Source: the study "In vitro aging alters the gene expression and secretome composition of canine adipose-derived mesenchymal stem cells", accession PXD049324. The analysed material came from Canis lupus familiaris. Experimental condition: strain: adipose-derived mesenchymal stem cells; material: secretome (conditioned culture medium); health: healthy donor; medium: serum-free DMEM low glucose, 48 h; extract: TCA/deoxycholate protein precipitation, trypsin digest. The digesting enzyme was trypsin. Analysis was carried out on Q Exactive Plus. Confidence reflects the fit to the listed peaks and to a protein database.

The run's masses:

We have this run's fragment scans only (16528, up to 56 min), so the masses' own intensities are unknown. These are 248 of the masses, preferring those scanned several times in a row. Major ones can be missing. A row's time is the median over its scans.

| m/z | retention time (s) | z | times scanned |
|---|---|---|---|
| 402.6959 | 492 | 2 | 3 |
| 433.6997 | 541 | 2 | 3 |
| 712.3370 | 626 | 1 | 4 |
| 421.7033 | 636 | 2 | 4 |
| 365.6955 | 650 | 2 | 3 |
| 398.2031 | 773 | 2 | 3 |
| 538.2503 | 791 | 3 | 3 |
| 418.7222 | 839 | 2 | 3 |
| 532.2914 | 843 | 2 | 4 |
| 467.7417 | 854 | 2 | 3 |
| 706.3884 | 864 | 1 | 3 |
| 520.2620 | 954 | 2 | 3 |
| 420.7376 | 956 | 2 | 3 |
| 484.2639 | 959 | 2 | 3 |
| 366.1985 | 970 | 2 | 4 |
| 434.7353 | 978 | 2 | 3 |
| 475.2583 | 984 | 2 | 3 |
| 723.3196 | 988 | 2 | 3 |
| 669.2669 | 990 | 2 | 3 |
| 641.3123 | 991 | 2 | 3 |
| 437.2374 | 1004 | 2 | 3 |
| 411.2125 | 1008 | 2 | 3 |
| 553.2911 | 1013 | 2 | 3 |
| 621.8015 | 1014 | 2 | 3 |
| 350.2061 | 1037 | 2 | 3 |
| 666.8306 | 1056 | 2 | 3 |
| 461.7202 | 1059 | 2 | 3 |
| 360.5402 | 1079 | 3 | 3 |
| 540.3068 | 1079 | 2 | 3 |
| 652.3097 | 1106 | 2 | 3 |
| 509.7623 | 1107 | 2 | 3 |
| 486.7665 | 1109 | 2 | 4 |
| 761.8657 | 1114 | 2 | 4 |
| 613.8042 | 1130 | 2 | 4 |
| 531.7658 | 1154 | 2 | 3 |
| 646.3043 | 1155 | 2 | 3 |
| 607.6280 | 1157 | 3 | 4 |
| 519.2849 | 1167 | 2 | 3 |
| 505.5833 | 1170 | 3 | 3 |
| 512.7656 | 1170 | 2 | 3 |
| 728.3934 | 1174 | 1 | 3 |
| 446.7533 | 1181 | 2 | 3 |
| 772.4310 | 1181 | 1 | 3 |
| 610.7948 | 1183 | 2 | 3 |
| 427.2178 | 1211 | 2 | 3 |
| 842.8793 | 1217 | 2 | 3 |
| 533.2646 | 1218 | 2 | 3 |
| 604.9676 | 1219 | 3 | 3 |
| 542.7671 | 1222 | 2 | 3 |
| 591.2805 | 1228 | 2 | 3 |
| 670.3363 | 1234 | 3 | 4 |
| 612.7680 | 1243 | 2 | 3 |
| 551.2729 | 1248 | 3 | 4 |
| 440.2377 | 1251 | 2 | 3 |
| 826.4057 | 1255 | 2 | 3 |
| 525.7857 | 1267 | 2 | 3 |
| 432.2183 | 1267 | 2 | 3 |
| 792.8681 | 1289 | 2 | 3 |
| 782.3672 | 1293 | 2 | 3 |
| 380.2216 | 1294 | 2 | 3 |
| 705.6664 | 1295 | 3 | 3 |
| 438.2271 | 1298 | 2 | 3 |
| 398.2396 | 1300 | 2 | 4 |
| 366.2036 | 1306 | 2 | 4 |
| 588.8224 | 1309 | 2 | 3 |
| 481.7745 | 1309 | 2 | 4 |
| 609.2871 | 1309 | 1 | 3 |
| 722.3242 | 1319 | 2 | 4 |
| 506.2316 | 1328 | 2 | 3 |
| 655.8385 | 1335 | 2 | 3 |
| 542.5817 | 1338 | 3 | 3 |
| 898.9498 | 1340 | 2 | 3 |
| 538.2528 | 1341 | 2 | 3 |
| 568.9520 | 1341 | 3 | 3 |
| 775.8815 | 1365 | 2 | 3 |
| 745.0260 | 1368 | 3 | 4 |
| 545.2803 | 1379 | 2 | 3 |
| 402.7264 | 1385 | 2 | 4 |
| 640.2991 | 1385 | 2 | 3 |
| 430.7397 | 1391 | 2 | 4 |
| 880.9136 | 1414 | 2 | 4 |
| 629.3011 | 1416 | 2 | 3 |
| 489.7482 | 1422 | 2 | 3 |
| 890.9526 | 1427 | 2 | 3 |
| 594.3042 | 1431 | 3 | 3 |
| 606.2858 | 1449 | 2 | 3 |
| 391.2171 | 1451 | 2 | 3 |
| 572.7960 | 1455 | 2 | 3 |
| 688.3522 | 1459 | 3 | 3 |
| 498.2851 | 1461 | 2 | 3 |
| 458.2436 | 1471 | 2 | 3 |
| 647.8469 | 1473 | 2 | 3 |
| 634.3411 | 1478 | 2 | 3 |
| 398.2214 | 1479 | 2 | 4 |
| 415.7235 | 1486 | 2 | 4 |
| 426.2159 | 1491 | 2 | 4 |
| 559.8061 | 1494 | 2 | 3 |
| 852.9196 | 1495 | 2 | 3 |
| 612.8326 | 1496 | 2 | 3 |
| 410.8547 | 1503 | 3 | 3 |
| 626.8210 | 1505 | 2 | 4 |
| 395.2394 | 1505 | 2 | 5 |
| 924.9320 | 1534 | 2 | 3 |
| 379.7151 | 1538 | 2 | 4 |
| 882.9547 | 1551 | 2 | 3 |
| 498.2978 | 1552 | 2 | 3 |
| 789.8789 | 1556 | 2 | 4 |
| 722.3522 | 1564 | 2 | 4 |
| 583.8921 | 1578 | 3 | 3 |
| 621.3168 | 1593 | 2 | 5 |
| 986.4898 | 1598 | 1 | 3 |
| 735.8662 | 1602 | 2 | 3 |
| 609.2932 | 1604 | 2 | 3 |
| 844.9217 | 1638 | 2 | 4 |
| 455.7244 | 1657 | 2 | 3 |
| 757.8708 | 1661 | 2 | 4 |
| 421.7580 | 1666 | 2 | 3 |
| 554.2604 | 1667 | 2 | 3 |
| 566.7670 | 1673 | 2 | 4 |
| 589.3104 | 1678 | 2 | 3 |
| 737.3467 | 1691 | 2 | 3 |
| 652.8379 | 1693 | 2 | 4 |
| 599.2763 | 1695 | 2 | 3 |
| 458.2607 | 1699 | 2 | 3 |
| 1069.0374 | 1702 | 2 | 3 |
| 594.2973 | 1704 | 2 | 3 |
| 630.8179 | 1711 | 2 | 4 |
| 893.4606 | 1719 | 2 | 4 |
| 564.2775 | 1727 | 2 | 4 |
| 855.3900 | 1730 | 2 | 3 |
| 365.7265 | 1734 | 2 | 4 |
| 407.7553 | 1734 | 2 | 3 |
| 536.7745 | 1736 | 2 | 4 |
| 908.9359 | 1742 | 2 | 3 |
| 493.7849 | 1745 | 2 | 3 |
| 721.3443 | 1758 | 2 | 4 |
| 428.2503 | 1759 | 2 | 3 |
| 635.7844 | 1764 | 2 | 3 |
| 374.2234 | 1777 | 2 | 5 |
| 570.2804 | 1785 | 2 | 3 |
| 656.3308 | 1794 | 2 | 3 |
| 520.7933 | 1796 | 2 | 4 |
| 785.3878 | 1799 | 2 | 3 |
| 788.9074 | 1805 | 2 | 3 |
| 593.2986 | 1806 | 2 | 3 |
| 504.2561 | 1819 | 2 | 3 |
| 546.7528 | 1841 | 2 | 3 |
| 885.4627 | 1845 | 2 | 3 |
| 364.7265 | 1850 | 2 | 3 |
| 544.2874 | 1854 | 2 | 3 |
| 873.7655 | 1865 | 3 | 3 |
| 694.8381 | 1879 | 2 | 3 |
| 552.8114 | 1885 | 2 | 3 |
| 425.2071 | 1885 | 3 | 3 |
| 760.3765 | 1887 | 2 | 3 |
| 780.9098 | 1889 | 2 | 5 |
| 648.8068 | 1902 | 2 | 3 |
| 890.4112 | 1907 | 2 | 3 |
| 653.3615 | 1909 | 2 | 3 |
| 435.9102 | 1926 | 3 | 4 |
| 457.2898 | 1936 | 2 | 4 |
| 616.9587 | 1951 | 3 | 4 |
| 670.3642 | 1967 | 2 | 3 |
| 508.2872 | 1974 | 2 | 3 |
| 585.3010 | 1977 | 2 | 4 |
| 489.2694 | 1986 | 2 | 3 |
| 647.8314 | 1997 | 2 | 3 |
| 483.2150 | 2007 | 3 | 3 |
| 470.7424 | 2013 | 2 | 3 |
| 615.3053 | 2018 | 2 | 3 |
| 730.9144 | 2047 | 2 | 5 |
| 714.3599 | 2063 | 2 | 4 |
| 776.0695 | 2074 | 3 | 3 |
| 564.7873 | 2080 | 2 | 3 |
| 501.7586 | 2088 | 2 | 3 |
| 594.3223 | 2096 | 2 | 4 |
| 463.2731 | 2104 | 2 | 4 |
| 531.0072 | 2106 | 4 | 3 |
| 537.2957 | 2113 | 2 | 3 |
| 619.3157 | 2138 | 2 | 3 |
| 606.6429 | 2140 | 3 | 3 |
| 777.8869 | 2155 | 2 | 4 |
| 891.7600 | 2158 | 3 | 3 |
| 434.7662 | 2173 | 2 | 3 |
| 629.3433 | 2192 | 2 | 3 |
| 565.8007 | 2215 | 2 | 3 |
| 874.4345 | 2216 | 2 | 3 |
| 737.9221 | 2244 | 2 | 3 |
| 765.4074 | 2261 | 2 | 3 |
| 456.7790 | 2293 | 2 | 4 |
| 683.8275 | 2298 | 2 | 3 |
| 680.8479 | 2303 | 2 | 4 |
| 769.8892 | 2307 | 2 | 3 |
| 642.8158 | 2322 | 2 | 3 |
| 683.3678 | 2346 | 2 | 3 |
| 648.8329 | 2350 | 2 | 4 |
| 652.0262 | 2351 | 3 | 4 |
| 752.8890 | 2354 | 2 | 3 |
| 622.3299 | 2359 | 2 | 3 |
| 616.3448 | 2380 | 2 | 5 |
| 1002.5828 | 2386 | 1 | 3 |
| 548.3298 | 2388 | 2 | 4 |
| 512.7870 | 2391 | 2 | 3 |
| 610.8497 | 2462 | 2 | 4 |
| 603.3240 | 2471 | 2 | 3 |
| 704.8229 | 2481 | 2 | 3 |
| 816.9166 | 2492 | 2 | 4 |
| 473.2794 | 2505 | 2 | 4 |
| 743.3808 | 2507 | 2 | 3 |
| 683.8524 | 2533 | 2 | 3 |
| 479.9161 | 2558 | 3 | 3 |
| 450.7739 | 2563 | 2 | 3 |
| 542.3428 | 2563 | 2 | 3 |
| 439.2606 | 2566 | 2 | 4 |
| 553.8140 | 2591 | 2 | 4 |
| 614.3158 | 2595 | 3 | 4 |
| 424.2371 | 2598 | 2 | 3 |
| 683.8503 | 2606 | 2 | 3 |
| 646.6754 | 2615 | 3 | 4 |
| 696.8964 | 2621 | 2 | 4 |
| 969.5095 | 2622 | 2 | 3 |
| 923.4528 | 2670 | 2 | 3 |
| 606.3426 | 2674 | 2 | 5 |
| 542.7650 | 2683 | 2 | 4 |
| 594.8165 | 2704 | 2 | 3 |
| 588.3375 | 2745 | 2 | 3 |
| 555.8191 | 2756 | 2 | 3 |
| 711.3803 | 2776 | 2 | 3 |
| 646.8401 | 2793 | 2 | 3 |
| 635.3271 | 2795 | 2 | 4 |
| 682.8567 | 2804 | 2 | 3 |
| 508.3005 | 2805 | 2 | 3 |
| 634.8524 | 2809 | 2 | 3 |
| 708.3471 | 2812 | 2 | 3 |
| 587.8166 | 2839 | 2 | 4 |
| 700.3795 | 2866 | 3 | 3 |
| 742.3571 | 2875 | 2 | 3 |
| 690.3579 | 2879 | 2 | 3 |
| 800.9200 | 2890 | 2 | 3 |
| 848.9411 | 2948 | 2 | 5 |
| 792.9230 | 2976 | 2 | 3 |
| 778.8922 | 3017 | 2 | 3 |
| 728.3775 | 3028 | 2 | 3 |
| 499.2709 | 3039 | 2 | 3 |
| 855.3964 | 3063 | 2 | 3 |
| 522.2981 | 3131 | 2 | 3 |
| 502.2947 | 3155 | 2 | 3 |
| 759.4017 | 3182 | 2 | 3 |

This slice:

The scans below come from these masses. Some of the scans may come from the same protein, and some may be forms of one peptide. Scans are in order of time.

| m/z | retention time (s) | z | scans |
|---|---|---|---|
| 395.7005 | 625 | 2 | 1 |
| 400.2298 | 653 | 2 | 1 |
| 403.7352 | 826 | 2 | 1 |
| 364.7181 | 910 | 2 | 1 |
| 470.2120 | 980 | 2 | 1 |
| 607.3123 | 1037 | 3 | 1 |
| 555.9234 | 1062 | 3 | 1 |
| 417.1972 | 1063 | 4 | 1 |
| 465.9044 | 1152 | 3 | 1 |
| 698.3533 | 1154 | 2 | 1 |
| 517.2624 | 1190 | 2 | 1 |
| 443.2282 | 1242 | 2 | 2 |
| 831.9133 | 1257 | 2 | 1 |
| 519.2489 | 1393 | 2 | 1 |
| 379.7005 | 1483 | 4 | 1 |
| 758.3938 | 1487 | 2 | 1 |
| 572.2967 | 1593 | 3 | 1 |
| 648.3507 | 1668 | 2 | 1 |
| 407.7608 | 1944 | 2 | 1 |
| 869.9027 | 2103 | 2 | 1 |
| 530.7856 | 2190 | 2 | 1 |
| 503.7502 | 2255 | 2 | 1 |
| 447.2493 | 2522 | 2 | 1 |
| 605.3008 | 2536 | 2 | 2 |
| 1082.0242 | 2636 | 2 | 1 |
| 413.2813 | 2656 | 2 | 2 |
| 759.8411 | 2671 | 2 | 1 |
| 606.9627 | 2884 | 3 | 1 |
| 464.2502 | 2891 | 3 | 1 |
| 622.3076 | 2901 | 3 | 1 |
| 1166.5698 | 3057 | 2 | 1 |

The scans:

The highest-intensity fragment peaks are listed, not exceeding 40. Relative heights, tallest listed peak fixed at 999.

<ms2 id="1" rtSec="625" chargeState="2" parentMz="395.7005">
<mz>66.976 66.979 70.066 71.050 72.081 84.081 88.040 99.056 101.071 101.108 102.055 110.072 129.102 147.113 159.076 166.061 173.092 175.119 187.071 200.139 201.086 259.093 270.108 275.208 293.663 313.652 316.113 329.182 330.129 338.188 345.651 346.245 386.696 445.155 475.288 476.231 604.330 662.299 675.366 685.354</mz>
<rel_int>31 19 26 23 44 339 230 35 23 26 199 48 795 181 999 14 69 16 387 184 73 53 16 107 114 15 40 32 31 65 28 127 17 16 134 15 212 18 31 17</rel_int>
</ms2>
Candidates, best first:
1) DAEEAKK (0.99)
Protein: Alpha-1-antiproteinase (SERPINA1, P34955, Bos taurus), a common contaminant
Explained peaks: 84.081 (imm. K-NH3); 88.040 (a1); 101.108 (imm. K); 102.055 (imm. E); 129.102 (y1-H2O); 147.113 (y1); 159.076 (a2); 173.092 (internal AE-CO); 187.071 (b2); 200.139 (internal AK); 201.086 (internal AE); 259.093 (internal EE); 275.208 (y2); 293.663 (y5-H2O++); 316.113 (b3); 329.182 (y6-H2O++); 330.129 (internal AEE); 338.188 (y6++); 346.245 (y3); 386.696 (prec-H2O++); 445.155 (b4); 475.288 (y4); 604.330 (y5); 675.366 (y6)

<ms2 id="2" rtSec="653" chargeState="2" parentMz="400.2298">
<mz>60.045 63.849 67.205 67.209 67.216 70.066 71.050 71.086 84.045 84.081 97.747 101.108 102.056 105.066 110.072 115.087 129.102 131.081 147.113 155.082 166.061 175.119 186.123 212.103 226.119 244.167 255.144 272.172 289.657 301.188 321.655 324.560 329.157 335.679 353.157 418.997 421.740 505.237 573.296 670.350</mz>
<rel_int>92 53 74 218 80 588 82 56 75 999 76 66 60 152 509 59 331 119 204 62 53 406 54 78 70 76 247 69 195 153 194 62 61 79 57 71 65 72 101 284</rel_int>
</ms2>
Candidates, best first: no confident match

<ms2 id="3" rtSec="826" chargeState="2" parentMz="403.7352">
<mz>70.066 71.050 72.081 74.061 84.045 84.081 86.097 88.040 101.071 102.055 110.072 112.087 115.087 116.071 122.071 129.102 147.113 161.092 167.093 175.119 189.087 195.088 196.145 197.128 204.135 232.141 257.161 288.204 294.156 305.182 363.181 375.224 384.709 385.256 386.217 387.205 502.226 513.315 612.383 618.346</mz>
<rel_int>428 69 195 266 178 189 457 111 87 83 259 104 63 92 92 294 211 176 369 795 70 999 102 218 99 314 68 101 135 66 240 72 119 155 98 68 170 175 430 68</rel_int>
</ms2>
Candidates, best first:
1) GHVQPLR (0.50)
2) GHVQPIR (0.50)
These differ only by I and L, which have the same mass.
Protein: 40S ribosomal protein S26 (RPS26, A0A8I3MXT9)
Explained peaks, assuming the first: 70.066 (imm. P); 72.081 (imm. V); 84.045 (imm. Q-NH3); 86.097 (imm. L/I); 101.071 (imm. Q); 110.072 (imm. H); 112.087 (imm. R-NH3); 167.093 (a2); 175.119 (y1); 195.088 (b2); 257.161 (y4++); 288.204 (y2); 294.156 (b3); 375.224 (y6++); 385.256 (y3); 513.315 (y4); 612.383 (y5)

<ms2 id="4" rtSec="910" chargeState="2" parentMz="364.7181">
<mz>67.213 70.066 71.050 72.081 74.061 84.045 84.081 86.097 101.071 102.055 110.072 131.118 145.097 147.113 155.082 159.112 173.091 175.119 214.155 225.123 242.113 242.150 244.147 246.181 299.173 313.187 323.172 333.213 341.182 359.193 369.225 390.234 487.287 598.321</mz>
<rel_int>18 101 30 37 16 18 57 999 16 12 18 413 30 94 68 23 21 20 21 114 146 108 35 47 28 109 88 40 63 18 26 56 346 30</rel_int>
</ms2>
Candidates, best first:
1) IQPGSVK (0.65)
2) LQPGSVK (0.30)
These differ only by I and L, which have the same mass.
Protein: Complement C3 (C3, A0A8C0NYP3)
Explained peaks, assuming the first: 70.066 (imm. P); 72.081 (imm. V); 84.045 (imm. Q-NH3); 84.081 (imm. K-NH3); 86.097 (imm. L/I); 101.071 (imm. Q); 147.113 (y1); 155.082 (internal PG); 214.155 (a2); 225.123 (b2-NH3); 242.113 (internal PGS); 242.150 (b2); 244.147 (y5++); 246.181 (y2); 299.173 (y6-H2O++); 333.213 (y3); 341.182 (internal PGSV); 390.234 (y4); 487.287 (y5); 598.321 (y6-NH3)

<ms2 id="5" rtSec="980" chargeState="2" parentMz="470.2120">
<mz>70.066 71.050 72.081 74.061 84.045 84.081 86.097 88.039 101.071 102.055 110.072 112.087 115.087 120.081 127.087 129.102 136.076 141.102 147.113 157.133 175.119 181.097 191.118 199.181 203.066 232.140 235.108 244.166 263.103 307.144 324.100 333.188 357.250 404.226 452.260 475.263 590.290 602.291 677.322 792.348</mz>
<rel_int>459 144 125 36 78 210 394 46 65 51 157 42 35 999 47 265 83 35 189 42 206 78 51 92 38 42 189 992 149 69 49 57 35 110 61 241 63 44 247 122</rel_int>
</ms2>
Candidates, best first:
1) FDSDAATGR (0.99)
Protein: DLA class I histocompatibility antigen, A9/A9 alpha chain (P18466)
Explained peaks: 74.061 (imm. T); 88.039 (imm. D); 112.087 (imm. R-NH3); 120.081 (imm. F); 175.119 (y1); 232.140 (y2); 235.108 (a2); 263.103 (b2); 333.188 (y3); 404.226 (y4); 475.263 (y5); 590.290 (y6); 677.322 (y7); 792.348 (y8)

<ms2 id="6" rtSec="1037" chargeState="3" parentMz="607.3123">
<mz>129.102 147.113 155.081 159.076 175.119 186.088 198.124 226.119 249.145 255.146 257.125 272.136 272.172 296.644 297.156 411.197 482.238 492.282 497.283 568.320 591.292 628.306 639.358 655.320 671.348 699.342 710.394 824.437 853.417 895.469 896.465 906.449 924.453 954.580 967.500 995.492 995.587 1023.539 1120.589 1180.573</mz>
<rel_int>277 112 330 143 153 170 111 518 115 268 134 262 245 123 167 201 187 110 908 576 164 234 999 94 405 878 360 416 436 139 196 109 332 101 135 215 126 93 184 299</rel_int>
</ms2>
Candidates, best first:
1) RDPGTTAPGAANAAAPQPR as its M+1 isotope (0.99)
Protein: Lysyl oxidase homolog (LOX, A0A8C0Q980)
Explained peaks: 155.081 (internal PG); 159.076 (internal GT); 175.119 (y1); 186.088 (internal AN); 198.124 (internal PQ-CO); 226.119 (internal PQ); 249.145 (y4++); 255.146 (y2-NH3); 257.125 (internal AAN); 272.136 (b2); 272.172 (y2); 297.156 (internal APQ); 411.197 (internal PGAAN); 482.238 (internal PGAANA); 497.283 (y4); 568.320 (y5); 628.306 (b6); 639.358 (y6); 671.348 (a7); 699.342 (b7); 710.394 (y7); 824.437 (y8); 853.417 (b9); 895.469 (y9); 896.465 (a10); 906.449 (b10-H2O); 924.453 (b10); 967.500 (a11); 995.492 (b11); 1023.539 (y11); 1120.589 (y12); 1180.573 (b13)

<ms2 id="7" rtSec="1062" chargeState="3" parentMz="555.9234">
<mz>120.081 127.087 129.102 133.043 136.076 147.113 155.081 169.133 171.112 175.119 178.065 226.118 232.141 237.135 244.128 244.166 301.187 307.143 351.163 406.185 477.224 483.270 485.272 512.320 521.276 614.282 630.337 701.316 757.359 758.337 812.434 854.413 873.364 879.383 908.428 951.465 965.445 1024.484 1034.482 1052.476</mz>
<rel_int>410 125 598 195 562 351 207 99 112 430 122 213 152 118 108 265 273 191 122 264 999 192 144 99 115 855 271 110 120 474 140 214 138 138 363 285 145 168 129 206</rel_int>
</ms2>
Candidates, best first:
1) RPQTFYDGSHAC[Carbamidomethyl]AR (0.99)
Protein: S-methyl-5'-thioadenosine phosphorylase (MTAP, A0A8P0TQU2)
Explained peaks: 120.081 (imm. F); 133.043 (imm. C(cam)); 136.076 (imm. Y); 175.119 (y1); 226.118 (internal PQ); 237.135 (b2-NH3); 351.163 (y6++); 406.185 (y3); 477.224 (y4); 483.270 (b4); 614.282 (y5); 630.337 (b5); 701.316 (y6); 758.337 (y7); 873.364 (y8); 908.428 (b7); 965.445 (b8); 1024.484 (a9); 1052.476 (b9)

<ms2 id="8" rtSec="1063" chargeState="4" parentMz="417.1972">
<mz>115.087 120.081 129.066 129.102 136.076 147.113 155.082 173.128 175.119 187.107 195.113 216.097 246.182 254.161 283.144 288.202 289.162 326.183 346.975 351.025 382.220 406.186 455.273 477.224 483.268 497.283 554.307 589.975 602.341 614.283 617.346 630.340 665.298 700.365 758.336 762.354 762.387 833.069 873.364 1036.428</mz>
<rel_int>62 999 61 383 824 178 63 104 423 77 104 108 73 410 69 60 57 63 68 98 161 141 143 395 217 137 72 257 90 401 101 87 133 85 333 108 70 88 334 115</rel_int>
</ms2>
The same neutral mass as scan 7, in a different charge state and at about the same time. Recurring here: that scan's b4, b5, y1, y3, y4, y5, y7 and y8.
Candidates, best first:
1) RPQTFYDGSHAC[Carbamidomethyl]AR (0.90)
Protein: S-methyl-5'-thioadenosine phosphorylase (MTAP, A0A8P0TQU2)
Explained peaks: 120.081 (imm. F); 136.076 (imm. Y); 175.119 (y1); 254.161 (b2); 382.220 (b3); 406.186 (y3); 455.273 (a4); 477.224 (y4); 483.268 (b4); 602.341 (a5); 614.283 (y5); 630.340 (b5); 758.336 (y7); 873.364 (y8); 1036.428 (y9)

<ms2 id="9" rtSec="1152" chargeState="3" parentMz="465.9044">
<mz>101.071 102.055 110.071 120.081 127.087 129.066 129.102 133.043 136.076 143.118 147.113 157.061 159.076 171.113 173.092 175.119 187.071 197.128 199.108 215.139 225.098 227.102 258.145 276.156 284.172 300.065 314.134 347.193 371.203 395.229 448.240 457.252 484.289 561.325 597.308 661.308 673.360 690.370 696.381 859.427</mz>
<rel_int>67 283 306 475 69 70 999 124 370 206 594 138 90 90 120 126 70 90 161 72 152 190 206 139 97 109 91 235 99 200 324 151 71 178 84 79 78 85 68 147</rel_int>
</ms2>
Candidates, best first:
1) YKPESTELTAEK (0.99)
Protein: Protein disulfide-isomerase (P4HB, A0A8C0PPD7)
Explained peaks: 102.055 (imm. E); 129.102 (y1-H2O); 136.076 (imm. Y); 147.113 (y1); 258.145 (y2-H2O); 276.156 (y2); 314.134 (internal PES); 347.193 (y3); 448.240 (y4); 561.325 (y5); 690.370 (y6)

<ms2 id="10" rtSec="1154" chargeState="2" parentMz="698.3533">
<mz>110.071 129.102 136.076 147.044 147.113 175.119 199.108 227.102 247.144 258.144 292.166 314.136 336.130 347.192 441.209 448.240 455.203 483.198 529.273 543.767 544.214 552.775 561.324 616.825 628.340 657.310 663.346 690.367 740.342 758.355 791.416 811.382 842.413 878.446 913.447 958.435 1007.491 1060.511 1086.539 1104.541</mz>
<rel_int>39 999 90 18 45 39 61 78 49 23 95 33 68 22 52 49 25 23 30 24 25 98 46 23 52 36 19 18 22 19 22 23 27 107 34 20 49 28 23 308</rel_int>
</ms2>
Same neutral mass as scan 9, in a different charge state and at about the same time. Recurring here: that scan's y1, y3, y4, y5 and y6.
Candidates, best first:
1) YKPESTELTAEK (0.99)
Protein: Protein disulfide-isomerase (P4HB, A0A8C0PPD7)
Explained peaks: 129.102 (y1-H2O); 136.076 (imm. Y); 147.113 (y1); 258.144 (y2-H2O); 292.166 (b2); 314.136 (internal PES); 347.192 (y3); 448.240 (y4); 543.767 (y10-H2O++); 552.775 (y10++); 561.324 (y5); 616.825 (y11++); 657.310 (internal PESTEL); 690.367 (y6); 791.416 (y7); 878.446 (y8); 1007.491 (y9); 1086.539 (y10-H2O); 1104.541 (y10)

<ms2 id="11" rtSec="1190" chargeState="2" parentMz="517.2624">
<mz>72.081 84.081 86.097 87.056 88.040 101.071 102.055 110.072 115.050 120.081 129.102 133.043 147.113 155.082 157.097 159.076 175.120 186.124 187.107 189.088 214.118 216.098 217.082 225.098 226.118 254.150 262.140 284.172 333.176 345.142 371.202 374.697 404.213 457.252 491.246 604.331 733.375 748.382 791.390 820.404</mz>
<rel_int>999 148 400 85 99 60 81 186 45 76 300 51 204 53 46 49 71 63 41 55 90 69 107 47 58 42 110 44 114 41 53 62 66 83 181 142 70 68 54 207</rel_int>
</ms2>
Candidates, best first:
1) GGVSEISAADK (0.99)
Protein: Xaa-Pro aminopeptidase 1 (XPNPEP1, A0A8C0T2Q2)
Explained peaks: 72.081 (imm. V); 84.081 (imm. K-NH3); 86.097 (imm. L/I); 87.056 (a2); 88.040 (imm. D); 102.055 (imm. E); 115.050 (b2); 129.102 (y1-H2O); 147.113 (y1); 157.097 (internal GV); 159.076 (internal SA); 186.124 (a3); 187.107 (internal VS); 189.088 (internal SE-CO); 214.118 (b3); 217.082 (internal SE); 262.140 (y2); 333.176 (y3); 345.142 (internal SAAD); 404.213 (y4); 491.246 (y5); 604.331 (y6); 733.375 (y7); 820.404 (y8)

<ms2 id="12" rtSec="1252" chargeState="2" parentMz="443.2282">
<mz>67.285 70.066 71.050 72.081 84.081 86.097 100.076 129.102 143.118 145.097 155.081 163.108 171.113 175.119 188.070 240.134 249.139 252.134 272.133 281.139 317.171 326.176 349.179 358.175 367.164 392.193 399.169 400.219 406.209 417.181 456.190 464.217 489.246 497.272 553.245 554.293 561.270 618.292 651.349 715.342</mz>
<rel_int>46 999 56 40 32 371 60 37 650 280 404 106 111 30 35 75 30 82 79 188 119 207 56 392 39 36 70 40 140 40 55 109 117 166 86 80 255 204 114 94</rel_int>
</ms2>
Candidates, best first: no confident match

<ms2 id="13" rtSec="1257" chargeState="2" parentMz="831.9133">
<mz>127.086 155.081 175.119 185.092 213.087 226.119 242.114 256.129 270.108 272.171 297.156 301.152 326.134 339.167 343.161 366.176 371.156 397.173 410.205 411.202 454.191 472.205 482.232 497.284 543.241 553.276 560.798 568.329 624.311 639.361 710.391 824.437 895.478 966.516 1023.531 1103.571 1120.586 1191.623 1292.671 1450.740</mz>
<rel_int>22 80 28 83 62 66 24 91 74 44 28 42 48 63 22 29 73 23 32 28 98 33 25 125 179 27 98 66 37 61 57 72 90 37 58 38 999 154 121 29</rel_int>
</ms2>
Candidates, best first:
1) DPGTTAPGAANAAAPQPR (0.99)
Protein: Lysyl oxidase homolog (LOX, A0A8C0Q980)
Explained peaks: 127.086 (internal PG-CO); 155.081 (internal PG); 175.119 (y1); 185.092 (a2); 213.087 (b2); 226.119 (internal PQ); 242.114 (a3); 256.129 (internal PGT); 270.108 (b3); 272.171 (y2); 297.156 (internal APQ); 343.161 (a4); 371.156 (b4); 411.202 (internal PGAAN); 454.191 (b5-H2O); 472.205 (b5); 482.232 (internal PGAANA); 497.284 (y4); 543.241 (b6); 560.798 (y12++); 639.361 (y6); 710.391 (y7); 824.437 (y8); 895.478 (y9); 966.516 (y10); 1023.531 (y11); 1103.571 (y12-NH3); 1120.586 (y12); 1191.623 (y13); 1292.671 (y14); 1450.740 (y16)

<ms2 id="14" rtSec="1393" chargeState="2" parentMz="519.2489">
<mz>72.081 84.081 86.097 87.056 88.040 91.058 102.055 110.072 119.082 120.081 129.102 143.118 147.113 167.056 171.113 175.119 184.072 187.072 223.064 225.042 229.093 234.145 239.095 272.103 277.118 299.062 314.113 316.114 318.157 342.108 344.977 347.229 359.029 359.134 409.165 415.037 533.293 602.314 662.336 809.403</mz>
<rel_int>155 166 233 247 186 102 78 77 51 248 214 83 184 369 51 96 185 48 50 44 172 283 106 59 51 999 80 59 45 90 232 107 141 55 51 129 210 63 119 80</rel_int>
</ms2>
Candidates, best first:
1) NNFEGEISK (0.99)
Protein: Protein disulfide-isomerase (P4HB, A0A8C0PPD7)
Explained peaks: 84.081 (imm. K-NH3); 86.097 (imm. L/I); 87.056 (a1); 102.055 (imm. E); 120.081 (imm. F); 129.102 (y1-H2O); 147.113 (y1); 229.093 (b2); 234.145 (y2); 316.114 (internal EGE); 347.229 (y3); 359.134 (b3-NH3); 533.293 (y5); 662.336 (y6); 809.403 (y7)

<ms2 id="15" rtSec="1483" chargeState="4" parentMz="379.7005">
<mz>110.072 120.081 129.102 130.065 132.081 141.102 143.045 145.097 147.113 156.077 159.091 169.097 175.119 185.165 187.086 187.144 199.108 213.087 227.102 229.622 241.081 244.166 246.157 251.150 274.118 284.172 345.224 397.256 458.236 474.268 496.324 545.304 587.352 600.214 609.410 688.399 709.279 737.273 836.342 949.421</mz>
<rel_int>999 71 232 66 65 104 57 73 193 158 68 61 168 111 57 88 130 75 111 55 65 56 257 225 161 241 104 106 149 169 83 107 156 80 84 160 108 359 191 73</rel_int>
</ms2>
Candidates, best first:
1) APEEEDHVLVLHK (0.99)
Protein: Protein disulfide-isomerase (P4HB, A0A8C0PPD7)
Explained peaks: 110.072 (imm. H); 129.102 (y1-H2O); 141.102 (a2); 147.113 (y1); 169.097 (b2); 284.172 (y2); 397.256 (y3); 496.324 (y4); 545.304 (y9++); 600.214 (internal PEEED); 609.410 (y5); 737.273 (internal PEEEDH)

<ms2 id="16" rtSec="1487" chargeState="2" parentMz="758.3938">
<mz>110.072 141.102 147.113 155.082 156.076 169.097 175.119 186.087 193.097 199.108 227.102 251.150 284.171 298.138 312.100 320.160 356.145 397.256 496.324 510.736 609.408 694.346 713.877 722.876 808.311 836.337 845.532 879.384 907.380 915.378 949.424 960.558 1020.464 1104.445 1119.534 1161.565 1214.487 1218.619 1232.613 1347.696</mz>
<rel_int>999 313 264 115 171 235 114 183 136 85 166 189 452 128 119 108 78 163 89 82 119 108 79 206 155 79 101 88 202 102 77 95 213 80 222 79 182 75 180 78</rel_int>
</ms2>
Same neutral mass as scan 15, at another charge and at about the same time. Shared peaks include that scan's b2, y1, y2, y3, y4 and y5.
Candidates, best first:
1) APEEEDHVLVLHK (0.99)
Protein: Protein disulfide-isomerase (P4HB, A0A8C0PPD7)
Explained peaks: 110.072 (imm. H); 141.102 (a2); 147.113 (y1); 169.097 (b2); 199.108 (internal PE-CO); 227.102 (internal PE); 251.150 (internal LH); 284.171 (y2); 298.138 (b3); 356.145 (internal PEE); 397.256 (y3); 496.324 (y4); 510.736 (b9++); 609.408 (y5); 713.877 (y12-H2O++); 722.876 (y12++); 808.311 (b7); 845.532 (y7); 879.384 (a8); 907.380 (b8); 960.558 (y8); 1020.464 (b9); 1119.534 (b10); 1232.613 (b11); 1347.696 (y11)

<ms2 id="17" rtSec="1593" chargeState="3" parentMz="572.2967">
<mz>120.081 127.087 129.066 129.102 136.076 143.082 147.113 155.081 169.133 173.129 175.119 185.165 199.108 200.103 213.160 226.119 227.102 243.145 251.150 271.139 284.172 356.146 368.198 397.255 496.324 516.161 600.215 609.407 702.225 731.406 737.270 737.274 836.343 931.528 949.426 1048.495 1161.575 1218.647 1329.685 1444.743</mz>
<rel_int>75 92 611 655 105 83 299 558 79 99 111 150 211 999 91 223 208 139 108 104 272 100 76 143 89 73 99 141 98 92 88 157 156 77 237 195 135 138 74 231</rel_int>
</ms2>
Relative to scan 16, the neutral mass is about 199.10 Da heavier. Recurring here: scan 16's y1, y2, y3, y4 and y5.
Candidates, best first:
1) GAAAPEEEDHVLVLHK (0.99)
Protein: Protein disulfide-isomerase (P4HB, A0A8C0PPD7)
Explained peaks: 129.066 (b2); 129.102 (y1-H2O); 143.082 (internal AA); 147.113 (y1); 185.165 (internal VL-CO); 199.108 (internal PE-CO); 200.103 (b3); 213.160 (internal VL); 227.102 (internal PE); 243.145 (a4); 251.150 (internal LH); 271.139 (b4); 284.172 (y2); 356.146 (internal PEE); 397.255 (y3); 496.324 (y4); 600.215 (internal PEEED); 609.407 (y5); 737.274 (internal PEEEDH); 1218.647 (y10); 1329.685 (y11-H2O); 1444.743 (y12)

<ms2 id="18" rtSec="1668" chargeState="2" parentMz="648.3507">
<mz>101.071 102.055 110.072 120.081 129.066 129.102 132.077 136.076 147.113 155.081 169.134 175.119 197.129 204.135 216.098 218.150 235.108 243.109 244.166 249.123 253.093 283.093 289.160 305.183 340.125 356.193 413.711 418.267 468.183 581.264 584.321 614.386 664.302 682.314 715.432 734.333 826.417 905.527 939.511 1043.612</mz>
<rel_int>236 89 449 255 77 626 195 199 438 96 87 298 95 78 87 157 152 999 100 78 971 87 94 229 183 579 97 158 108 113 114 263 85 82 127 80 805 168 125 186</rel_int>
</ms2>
Candidates, best first:
1) DHSQLTPVLSAK (0.99)
Protein: Transaldolase (TALDO1, A0A8P0NYK0)
Explained peaks: 101.071 (imm. Q); 110.072 (imm. H); 129.102 (y1-H2O); 147.113 (y1); 218.150 (y2); 253.093 (b2); 305.183 (y3); 340.125 (b3); 418.267 (y4); 468.183 (b4); 581.264 (b5); 614.386 (y6); 664.302 (b6-H2O); 682.314 (b6); 715.432 (y7); 1043.612 (y10)

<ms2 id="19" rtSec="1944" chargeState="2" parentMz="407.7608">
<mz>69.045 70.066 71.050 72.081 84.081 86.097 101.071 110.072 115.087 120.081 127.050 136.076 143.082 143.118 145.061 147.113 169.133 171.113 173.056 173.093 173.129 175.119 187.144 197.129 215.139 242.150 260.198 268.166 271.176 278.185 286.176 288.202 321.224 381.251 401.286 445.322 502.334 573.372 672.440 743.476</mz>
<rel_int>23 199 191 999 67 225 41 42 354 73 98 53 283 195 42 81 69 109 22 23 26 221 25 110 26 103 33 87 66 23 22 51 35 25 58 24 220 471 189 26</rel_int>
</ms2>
Candidates, best first:
1) AAVATLLR (0.99)
Protein: Ubiquitin-like modifier-activating enzyme 1 (UBA1, A0A8I3Q2T9)
Explained peaks: 72.081 (imm. V); 86.097 (imm. L/I); 115.087 (a2); 143.082 (b2); 143.118 (internal AV-CO); 171.113 (internal AV); 173.093 (internal AT); 175.119 (y1); 187.144 (internal TL-CO); 197.129 (internal TL-H2O); 215.139 (internal TL); 242.150 (b3); 268.166 (internal ATL-H2O); 271.176 (y2-NH3); 278.185 (y5-H2O++); 286.176 (internal ATL); 288.202 (y2); 401.286 (y3); 502.334 (y4); 573.372 (y5); 672.440 (y6); 743.476 (y7)

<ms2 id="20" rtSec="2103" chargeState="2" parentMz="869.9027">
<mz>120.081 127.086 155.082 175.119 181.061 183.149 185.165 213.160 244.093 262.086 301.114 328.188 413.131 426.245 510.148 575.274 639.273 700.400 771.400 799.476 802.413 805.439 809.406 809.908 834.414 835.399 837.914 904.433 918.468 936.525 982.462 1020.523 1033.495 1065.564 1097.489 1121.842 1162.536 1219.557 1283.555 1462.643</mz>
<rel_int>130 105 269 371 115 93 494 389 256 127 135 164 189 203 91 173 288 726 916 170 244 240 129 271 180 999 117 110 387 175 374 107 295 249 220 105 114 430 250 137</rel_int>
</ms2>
Candidates, best first:
1) VLDQGEDFPVSEM[Oxidation]TR (0.99)
Protein: Endoplasmic reticulum resident protein 29 (ERP29, A0A8C0P2T5)
Explained peaks: 120.081 (imm. F); 175.119 (y1); 185.165 (a2); 213.160 (b2); 301.114 (internal DQG); 328.188 (b3); 575.274 (y5-CH4SO); 639.273 (y5); 771.400 (y7-CH4SO); 835.399 (y7); 918.468 (y8-CH4SO); 982.462 (y8); 1033.495 (y9-CH4SO); 1097.489 (y9); 1162.536 (y10-CH4SO); 1219.557 (y11-CH4SO); 1283.555 (y11); 1462.643 (y13-CH4SO)

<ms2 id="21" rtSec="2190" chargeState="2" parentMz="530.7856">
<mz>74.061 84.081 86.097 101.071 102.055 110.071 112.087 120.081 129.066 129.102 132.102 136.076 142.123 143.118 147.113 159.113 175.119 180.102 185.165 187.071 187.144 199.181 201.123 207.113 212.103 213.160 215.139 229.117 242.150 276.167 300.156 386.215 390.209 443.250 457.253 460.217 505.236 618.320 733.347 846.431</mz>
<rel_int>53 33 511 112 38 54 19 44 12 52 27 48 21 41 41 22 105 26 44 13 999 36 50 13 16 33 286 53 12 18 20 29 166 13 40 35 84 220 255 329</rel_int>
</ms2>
Candidates, best first:
1) TLLDIDNTR (0.95)
2) TLLDLDNTR (0.05)
These differ only by I and L, which have the same mass.
Protein: Keratin, type I cytoskeletal 9 (KRT9, P35527, Homo sapiens) (or a close relative), a common contaminant
Explained peaks, assuming the first: 74.061 (a1); 86.097 (imm. L/I); 112.087 (imm. R-NH3); 175.119 (y1); 187.144 (a2); 201.123 (internal LD-CO); 215.139 (b2); 229.117 (internal LD); 276.167 (y2); 390.209 (y3); 443.250 (b4); 505.236 (y4); 618.320 (y5); 733.347 (y6); 846.431 (y7)

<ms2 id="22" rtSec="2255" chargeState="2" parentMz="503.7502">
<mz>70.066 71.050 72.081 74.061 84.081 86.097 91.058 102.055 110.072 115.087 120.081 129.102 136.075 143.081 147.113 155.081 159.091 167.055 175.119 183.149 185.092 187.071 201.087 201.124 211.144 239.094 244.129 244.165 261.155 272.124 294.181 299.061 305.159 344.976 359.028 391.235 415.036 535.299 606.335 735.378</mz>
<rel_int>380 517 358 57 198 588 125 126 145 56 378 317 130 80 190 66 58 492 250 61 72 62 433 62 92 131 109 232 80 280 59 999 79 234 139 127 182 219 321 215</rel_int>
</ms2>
Candidates, best first:
1) [Acetyl]-SAAEAGGVFR (0.99)
Protein: Calcineurin-like phosphoesterase domain-containing protein (A0A8C0NK21)
Explained peaks: 72.081 (imm. V); 102.055 (a1); 120.081 (imm. F); 175.119 (y1); 201.087 (b2); 244.129 (a3); 272.124 (b3); 305.159 (y2-NH3); 535.299 (y5); 606.335 (y6); 735.378 (y7)

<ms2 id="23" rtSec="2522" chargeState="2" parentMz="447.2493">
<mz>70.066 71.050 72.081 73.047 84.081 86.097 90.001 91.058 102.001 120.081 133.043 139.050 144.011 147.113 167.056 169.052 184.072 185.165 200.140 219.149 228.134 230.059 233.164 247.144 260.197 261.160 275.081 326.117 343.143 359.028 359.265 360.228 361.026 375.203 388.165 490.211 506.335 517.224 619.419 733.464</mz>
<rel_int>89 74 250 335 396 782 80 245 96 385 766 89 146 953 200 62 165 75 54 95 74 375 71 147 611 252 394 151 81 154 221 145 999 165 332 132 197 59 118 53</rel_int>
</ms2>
Candidates, best first:
1) C[Carbamidomethyl]NLFVLK (0.99)
Protein: 72 kDa type IV collagenase (A0A8C0S3U9)
Explained peaks: 72.081 (imm. V); 84.081 (imm. K-NH3); 86.097 (imm. L/I); 120.081 (imm. F); 133.043 (a1); 147.113 (y1); 200.140 (internal NL-CO); 219.149 (internal FV-CO); 228.134 (internal NL); 233.164 (internal LF-CO); 247.144 (internal FV); 260.197 (y2); 261.160 (internal LF); 275.081 (b2); 359.265 (y3); 360.228 (internal LFV); 375.203 (internal NLF); 388.165 (b3); 506.335 (y4); 517.224 (b4-H2O); 619.419 (y5); 733.464 (y6)

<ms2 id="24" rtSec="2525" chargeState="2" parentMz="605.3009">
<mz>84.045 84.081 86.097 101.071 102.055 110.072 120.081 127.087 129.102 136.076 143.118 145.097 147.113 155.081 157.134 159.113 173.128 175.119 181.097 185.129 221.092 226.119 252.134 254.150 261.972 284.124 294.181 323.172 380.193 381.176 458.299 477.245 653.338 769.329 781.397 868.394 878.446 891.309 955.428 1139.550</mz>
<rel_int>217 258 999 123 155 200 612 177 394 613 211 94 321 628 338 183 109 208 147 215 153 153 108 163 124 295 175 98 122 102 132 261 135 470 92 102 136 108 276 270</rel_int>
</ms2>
Candidates, best first: not identified

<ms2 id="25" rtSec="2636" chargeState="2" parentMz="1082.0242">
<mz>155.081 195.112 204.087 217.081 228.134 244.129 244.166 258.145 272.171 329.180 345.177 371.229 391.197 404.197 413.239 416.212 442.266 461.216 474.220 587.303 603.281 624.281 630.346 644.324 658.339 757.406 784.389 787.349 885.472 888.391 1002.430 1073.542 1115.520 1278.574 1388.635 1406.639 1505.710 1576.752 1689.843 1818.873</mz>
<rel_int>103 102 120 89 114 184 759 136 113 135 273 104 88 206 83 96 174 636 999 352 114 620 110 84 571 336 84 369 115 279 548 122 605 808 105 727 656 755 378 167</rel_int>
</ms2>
Candidates, best first:
1) TDKELAVQYLNTYYGC[Carbamidomethyl]PK (0.99)
Protein: 72 kDa type IV collagenase (A0A8C0S3U9)
Explained peaks: 217.081 (b2); 228.134 (internal VQ); 244.129 (internal DK); 244.166 (y2); 258.145 (internal KE); 329.180 (internal LNT); 345.177 (b3); 371.229 (internal KEL); 391.197 (internal VQY); 404.197 (y3); 413.239 (internal ELAV); 442.266 (internal KELA); 461.216 (y4); 474.220 (b4); 587.303 (b5); 624.281 (y5); 630.346 (a6); 658.339 (b6); 757.406 (b7); 787.349 (y6); 885.472 (b8); 888.391 (y7); 1002.430 (y8); 1115.520 (y9); 1278.574 (y10); 1388.635 (y11-H2O); 1406.639 (y11); 1505.710 (y12); 1576.752 (y13); 1689.843 (y14); 1818.873 (y15)

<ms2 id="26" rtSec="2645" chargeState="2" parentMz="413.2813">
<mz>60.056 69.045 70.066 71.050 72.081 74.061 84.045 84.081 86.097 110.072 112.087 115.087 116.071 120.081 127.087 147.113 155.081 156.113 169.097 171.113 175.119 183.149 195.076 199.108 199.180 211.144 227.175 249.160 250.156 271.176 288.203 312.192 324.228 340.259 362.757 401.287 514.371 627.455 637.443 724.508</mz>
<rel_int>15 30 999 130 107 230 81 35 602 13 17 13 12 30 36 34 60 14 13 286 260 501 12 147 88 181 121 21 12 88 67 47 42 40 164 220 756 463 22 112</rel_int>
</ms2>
Candidates, best first:
1) TPILLLR (0.98)
Protein: Lysyl oxidase homolog (LOX, A0A8C0Q980)
Explained peaks: 70.066 (imm. P); 74.061 (a1); 86.097 (imm. L/I); 112.087 (imm. R-NH3); 171.113 (a2); 175.119 (y1); 183.149 (internal PI-CO); 199.108 (b2); 199.180 (internal IL-CO); 211.144 (internal PI); 227.175 (internal IL); 271.176 (y2-NH3); 288.203 (y2); 312.192 (b3); 324.228 (internal PIL); 340.259 (internal ILL); 362.757 (y6++); 401.287 (y3); 514.371 (y4); 627.455 (y5); 724.508 (y6)

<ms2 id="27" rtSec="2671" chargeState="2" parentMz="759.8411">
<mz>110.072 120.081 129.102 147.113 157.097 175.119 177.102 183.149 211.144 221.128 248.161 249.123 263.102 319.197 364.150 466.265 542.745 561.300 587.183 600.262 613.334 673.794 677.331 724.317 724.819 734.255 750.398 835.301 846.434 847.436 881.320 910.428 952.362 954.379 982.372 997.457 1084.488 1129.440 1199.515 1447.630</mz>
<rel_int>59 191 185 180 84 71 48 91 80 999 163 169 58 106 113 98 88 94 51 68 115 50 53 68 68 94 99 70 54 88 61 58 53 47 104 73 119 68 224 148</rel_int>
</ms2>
Candidates, best first: none found

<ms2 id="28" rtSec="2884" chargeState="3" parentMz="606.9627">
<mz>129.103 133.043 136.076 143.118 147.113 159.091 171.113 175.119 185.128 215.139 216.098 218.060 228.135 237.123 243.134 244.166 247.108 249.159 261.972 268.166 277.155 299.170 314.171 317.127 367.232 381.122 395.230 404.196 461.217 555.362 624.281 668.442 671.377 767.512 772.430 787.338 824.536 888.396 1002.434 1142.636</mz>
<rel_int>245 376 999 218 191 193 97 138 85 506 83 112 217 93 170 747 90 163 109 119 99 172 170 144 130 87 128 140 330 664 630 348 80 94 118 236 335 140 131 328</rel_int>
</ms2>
Against scan 25, the neutral mass is about 344.17 Da lighter. Recurring here: scan 25's y2, y3, y4, y5, y6, y7 and y8. Shifted by that mass: that scan's b5 to 243.134 (b2 here), b6 to 314.171 (b3 here).
Candidates, best first:
1) ELAVQYLNTYYGC[Carbamidomethyl]PK (0.99)
Protein: 72 kDa type IV collagenase (A0A8C0S3U9)
Explained peaks: 129.103 (y1-H2O); 133.043 (imm. C(cam)); 136.076 (imm. Y); 143.118 (internal AV-CO); 147.113 (y1); 171.113 (internal AV); 185.128 (internal LA); 215.139 (a2); 216.098 (internal NT); 218.060 (internal GC[Carbamidomethyl]); 228.135 (internal VQ); 243.134 (b2); 244.166 (y2); 249.159 (internal YL-CO); 277.155 (internal YL); 299.170 (internal AVQ); 314.171 (b3); 381.122 (internal YGC[Carbamidomethyl]); 395.230 (b4-H2O); 404.196 (y3); 461.217 (y4); 624.281 (y5); 787.338 (y6); 888.396 (y7); 1002.434 (y8)

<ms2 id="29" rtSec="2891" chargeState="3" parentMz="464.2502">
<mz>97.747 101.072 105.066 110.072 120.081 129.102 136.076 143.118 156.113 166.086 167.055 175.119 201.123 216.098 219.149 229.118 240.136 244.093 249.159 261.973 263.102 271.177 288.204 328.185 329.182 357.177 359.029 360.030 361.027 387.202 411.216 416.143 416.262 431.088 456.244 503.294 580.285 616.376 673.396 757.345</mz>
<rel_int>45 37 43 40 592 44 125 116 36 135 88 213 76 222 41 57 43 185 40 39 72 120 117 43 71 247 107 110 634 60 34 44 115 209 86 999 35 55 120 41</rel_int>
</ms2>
Candidates, best first:
1) QDIVFDGISQIR (0.99)
Protein: 72 kDa type IV collagenase (A0A8C0S3U9)
Explained peaks: 101.072 (a1); 120.081 (imm. F); 175.119 (y1); 201.123 (internal IS); 216.098 (a2); 229.118 (internal DI); 244.093 (b2); 263.102 (internal FD); 271.177 (y2-NH3); 288.204 (y2); 328.185 (internal DIV); 329.182 (a3); 357.177 (b3); 416.262 (y3); 456.244 (b4); 503.294 (y4); 616.376 (y5); 673.396 (y6); 757.345 (b7-H2O)

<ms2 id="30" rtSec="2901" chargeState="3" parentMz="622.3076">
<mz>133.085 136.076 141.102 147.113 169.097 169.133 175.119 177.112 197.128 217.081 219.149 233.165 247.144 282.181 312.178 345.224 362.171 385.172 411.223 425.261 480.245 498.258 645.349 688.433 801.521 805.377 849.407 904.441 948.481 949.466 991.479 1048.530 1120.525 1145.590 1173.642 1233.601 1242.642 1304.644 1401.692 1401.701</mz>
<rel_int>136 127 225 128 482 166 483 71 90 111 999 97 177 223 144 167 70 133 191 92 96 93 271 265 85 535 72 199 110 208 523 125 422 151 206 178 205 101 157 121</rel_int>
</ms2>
Candidates, best first: no confident match

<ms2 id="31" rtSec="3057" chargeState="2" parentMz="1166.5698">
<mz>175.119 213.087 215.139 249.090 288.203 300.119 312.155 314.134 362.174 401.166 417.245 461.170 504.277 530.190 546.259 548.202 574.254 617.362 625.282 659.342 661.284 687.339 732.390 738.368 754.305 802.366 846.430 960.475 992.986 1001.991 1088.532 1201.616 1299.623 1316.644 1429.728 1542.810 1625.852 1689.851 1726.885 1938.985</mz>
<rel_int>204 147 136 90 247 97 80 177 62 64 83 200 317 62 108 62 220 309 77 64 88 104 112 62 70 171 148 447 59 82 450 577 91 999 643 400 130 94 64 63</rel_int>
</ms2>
Candidates, best first:
1) EISPDTM[Oxidation]LLDLQNNDISELR (0.99)
Protein: Biglycan (BGN, O02678)
Explained peaks: 175.119 (y1); 213.087 (internal PD); 215.139 (a2); 249.090 (internal TM[Oxidation]); 288.203 (y2); 300.119 (internal SPD); 312.155 (b3-H2O); 314.134 (internal PDT); 362.174 (internal TM[Oxidation]L); 401.166 (internal SPDT); 417.245 (y3); 461.170 (internal PDTM[Oxidation]); 504.277 (y4); 574.254 (internal PDTM[Oxidation]L); 617.362 (y5); 625.282 (b6-H2O); 687.339 (internal PDTM[Oxidation]LL); 732.390 (y6); 846.430 (y7); 960.475 (y8); 992.986 (y17-H2O++); 1001.991 (y17++); 1088.532 (y9); 1201.616 (y10); 1299.623 (y11-NH3); 1316.644 (y11); 1429.728 (y12); 1542.810 (y13); 1625.852 (y14-CH4SO); 1689.851 (y14); 1726.885 (y15-CH4SO); 1938.985 (y17-CH4SO)

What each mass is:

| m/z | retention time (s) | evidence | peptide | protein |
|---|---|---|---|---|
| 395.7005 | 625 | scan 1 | DAEEAKK | SERPINA1 of Bos taurus, a contaminant |
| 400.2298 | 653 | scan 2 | unknown | - |
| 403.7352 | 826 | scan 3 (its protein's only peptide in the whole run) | GHVQPLR (I or L uncertain) | RPS26 (rests on one peptide) |
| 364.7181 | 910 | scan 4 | IQPGSVK (I or L uncertain) | Complement C3 (A0A8C0NYP3) |
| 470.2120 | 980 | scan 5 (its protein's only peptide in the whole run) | FDSDAATGR | DLA class I histocompatibility antigen, A9/A9 alpha chain (P18466) (rests on one peptide) |
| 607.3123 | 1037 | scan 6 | RDPGTTAPGAANAAAPQPR as its M+1 isotope | LOX |
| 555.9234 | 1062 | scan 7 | RPQTFYDGSHAC[Carbamidomethyl]AR | MTAP |
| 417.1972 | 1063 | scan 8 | RPQTFYDGSHAC[Carbamidomethyl]AR | MTAP |
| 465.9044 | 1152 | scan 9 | YKPESTELTAEK | P4HB |
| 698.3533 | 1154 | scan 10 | YKPESTELTAEK | P4HB |
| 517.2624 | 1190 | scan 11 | GGVSEISAADK | XPNPEP1 |
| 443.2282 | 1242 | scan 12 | unknown | - |
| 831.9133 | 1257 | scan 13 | DPGTTAPGAANAAAPQPR | LOX |
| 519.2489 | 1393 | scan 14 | NNFEGEISK | P4HB |
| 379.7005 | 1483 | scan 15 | APEEEDHVLVLHK | P4HB |
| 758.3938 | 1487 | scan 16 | APEEEDHVLVLHK | P4HB |
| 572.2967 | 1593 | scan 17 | GAAAPEEEDHVLVLHK | P4HB |
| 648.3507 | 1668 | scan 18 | DHSQLTPVLSAK | TALDO1 |
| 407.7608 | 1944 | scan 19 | AAVATLLR | UBA1 |
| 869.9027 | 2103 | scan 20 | VLDQGEDFPVSEM[Oxidation]TR | ERP29 |
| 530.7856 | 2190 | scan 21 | TLLDIDNTR | KRT9 of Homo sapiens (or a close relative), a contaminant |
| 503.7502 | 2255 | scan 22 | [Acetyl]-SAAEAGGVFR | Calcineurin-like phosphoesterase domain-containing protein (A0A8C0NK21) |
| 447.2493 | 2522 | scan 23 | C[Carbamidomethyl]NLFVLK | 72 kDa type IV collagenase (A0A8C0S3U9) |
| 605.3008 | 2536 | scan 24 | unknown | - |
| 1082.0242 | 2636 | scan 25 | TDKELAVQYLNTYYGC[Carbamidomethyl]PK | 72 kDa type IV collagenase (A0A8C0S3U9) |
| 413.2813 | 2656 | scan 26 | TPILLLR | LOX |
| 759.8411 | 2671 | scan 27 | unknown | - |
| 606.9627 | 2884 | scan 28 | ELAVQYLNTYYGC[Carbamidomethyl]PK | 72 kDa type IV collagenase (A0A8C0S3U9) |
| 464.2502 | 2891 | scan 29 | QDIVFDGISQIR | 72 kDa type IV collagenase (A0A8C0S3U9) |
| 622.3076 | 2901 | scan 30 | unknown | - |
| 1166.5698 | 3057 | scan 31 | EISPDTM[Oxidation]LLDLQNNDISELR | BGN |

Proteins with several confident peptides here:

- Scans 6, 13 and 26: 3 peptides of Lysyl oxidase homolog (LOX, A0A8C0Q980). These scans cover residues 70-95 of its 409 residues.
- Scans 9, 10, 14, 15, 16 and 17: 4 peptides of Protein disulfide-isomerase (P4HB, A0A8C0PPD7). These scans cover residues 18-33, 216-224 and 329-340 of its 510 residues.
- Scans 23, 25, 28 and 29: 4 peptides of 72 kDa type IV collagenase (A0A8C0S3U9). These scans cover residues 330-347, 350-356 and 756-767 of its 945 residues.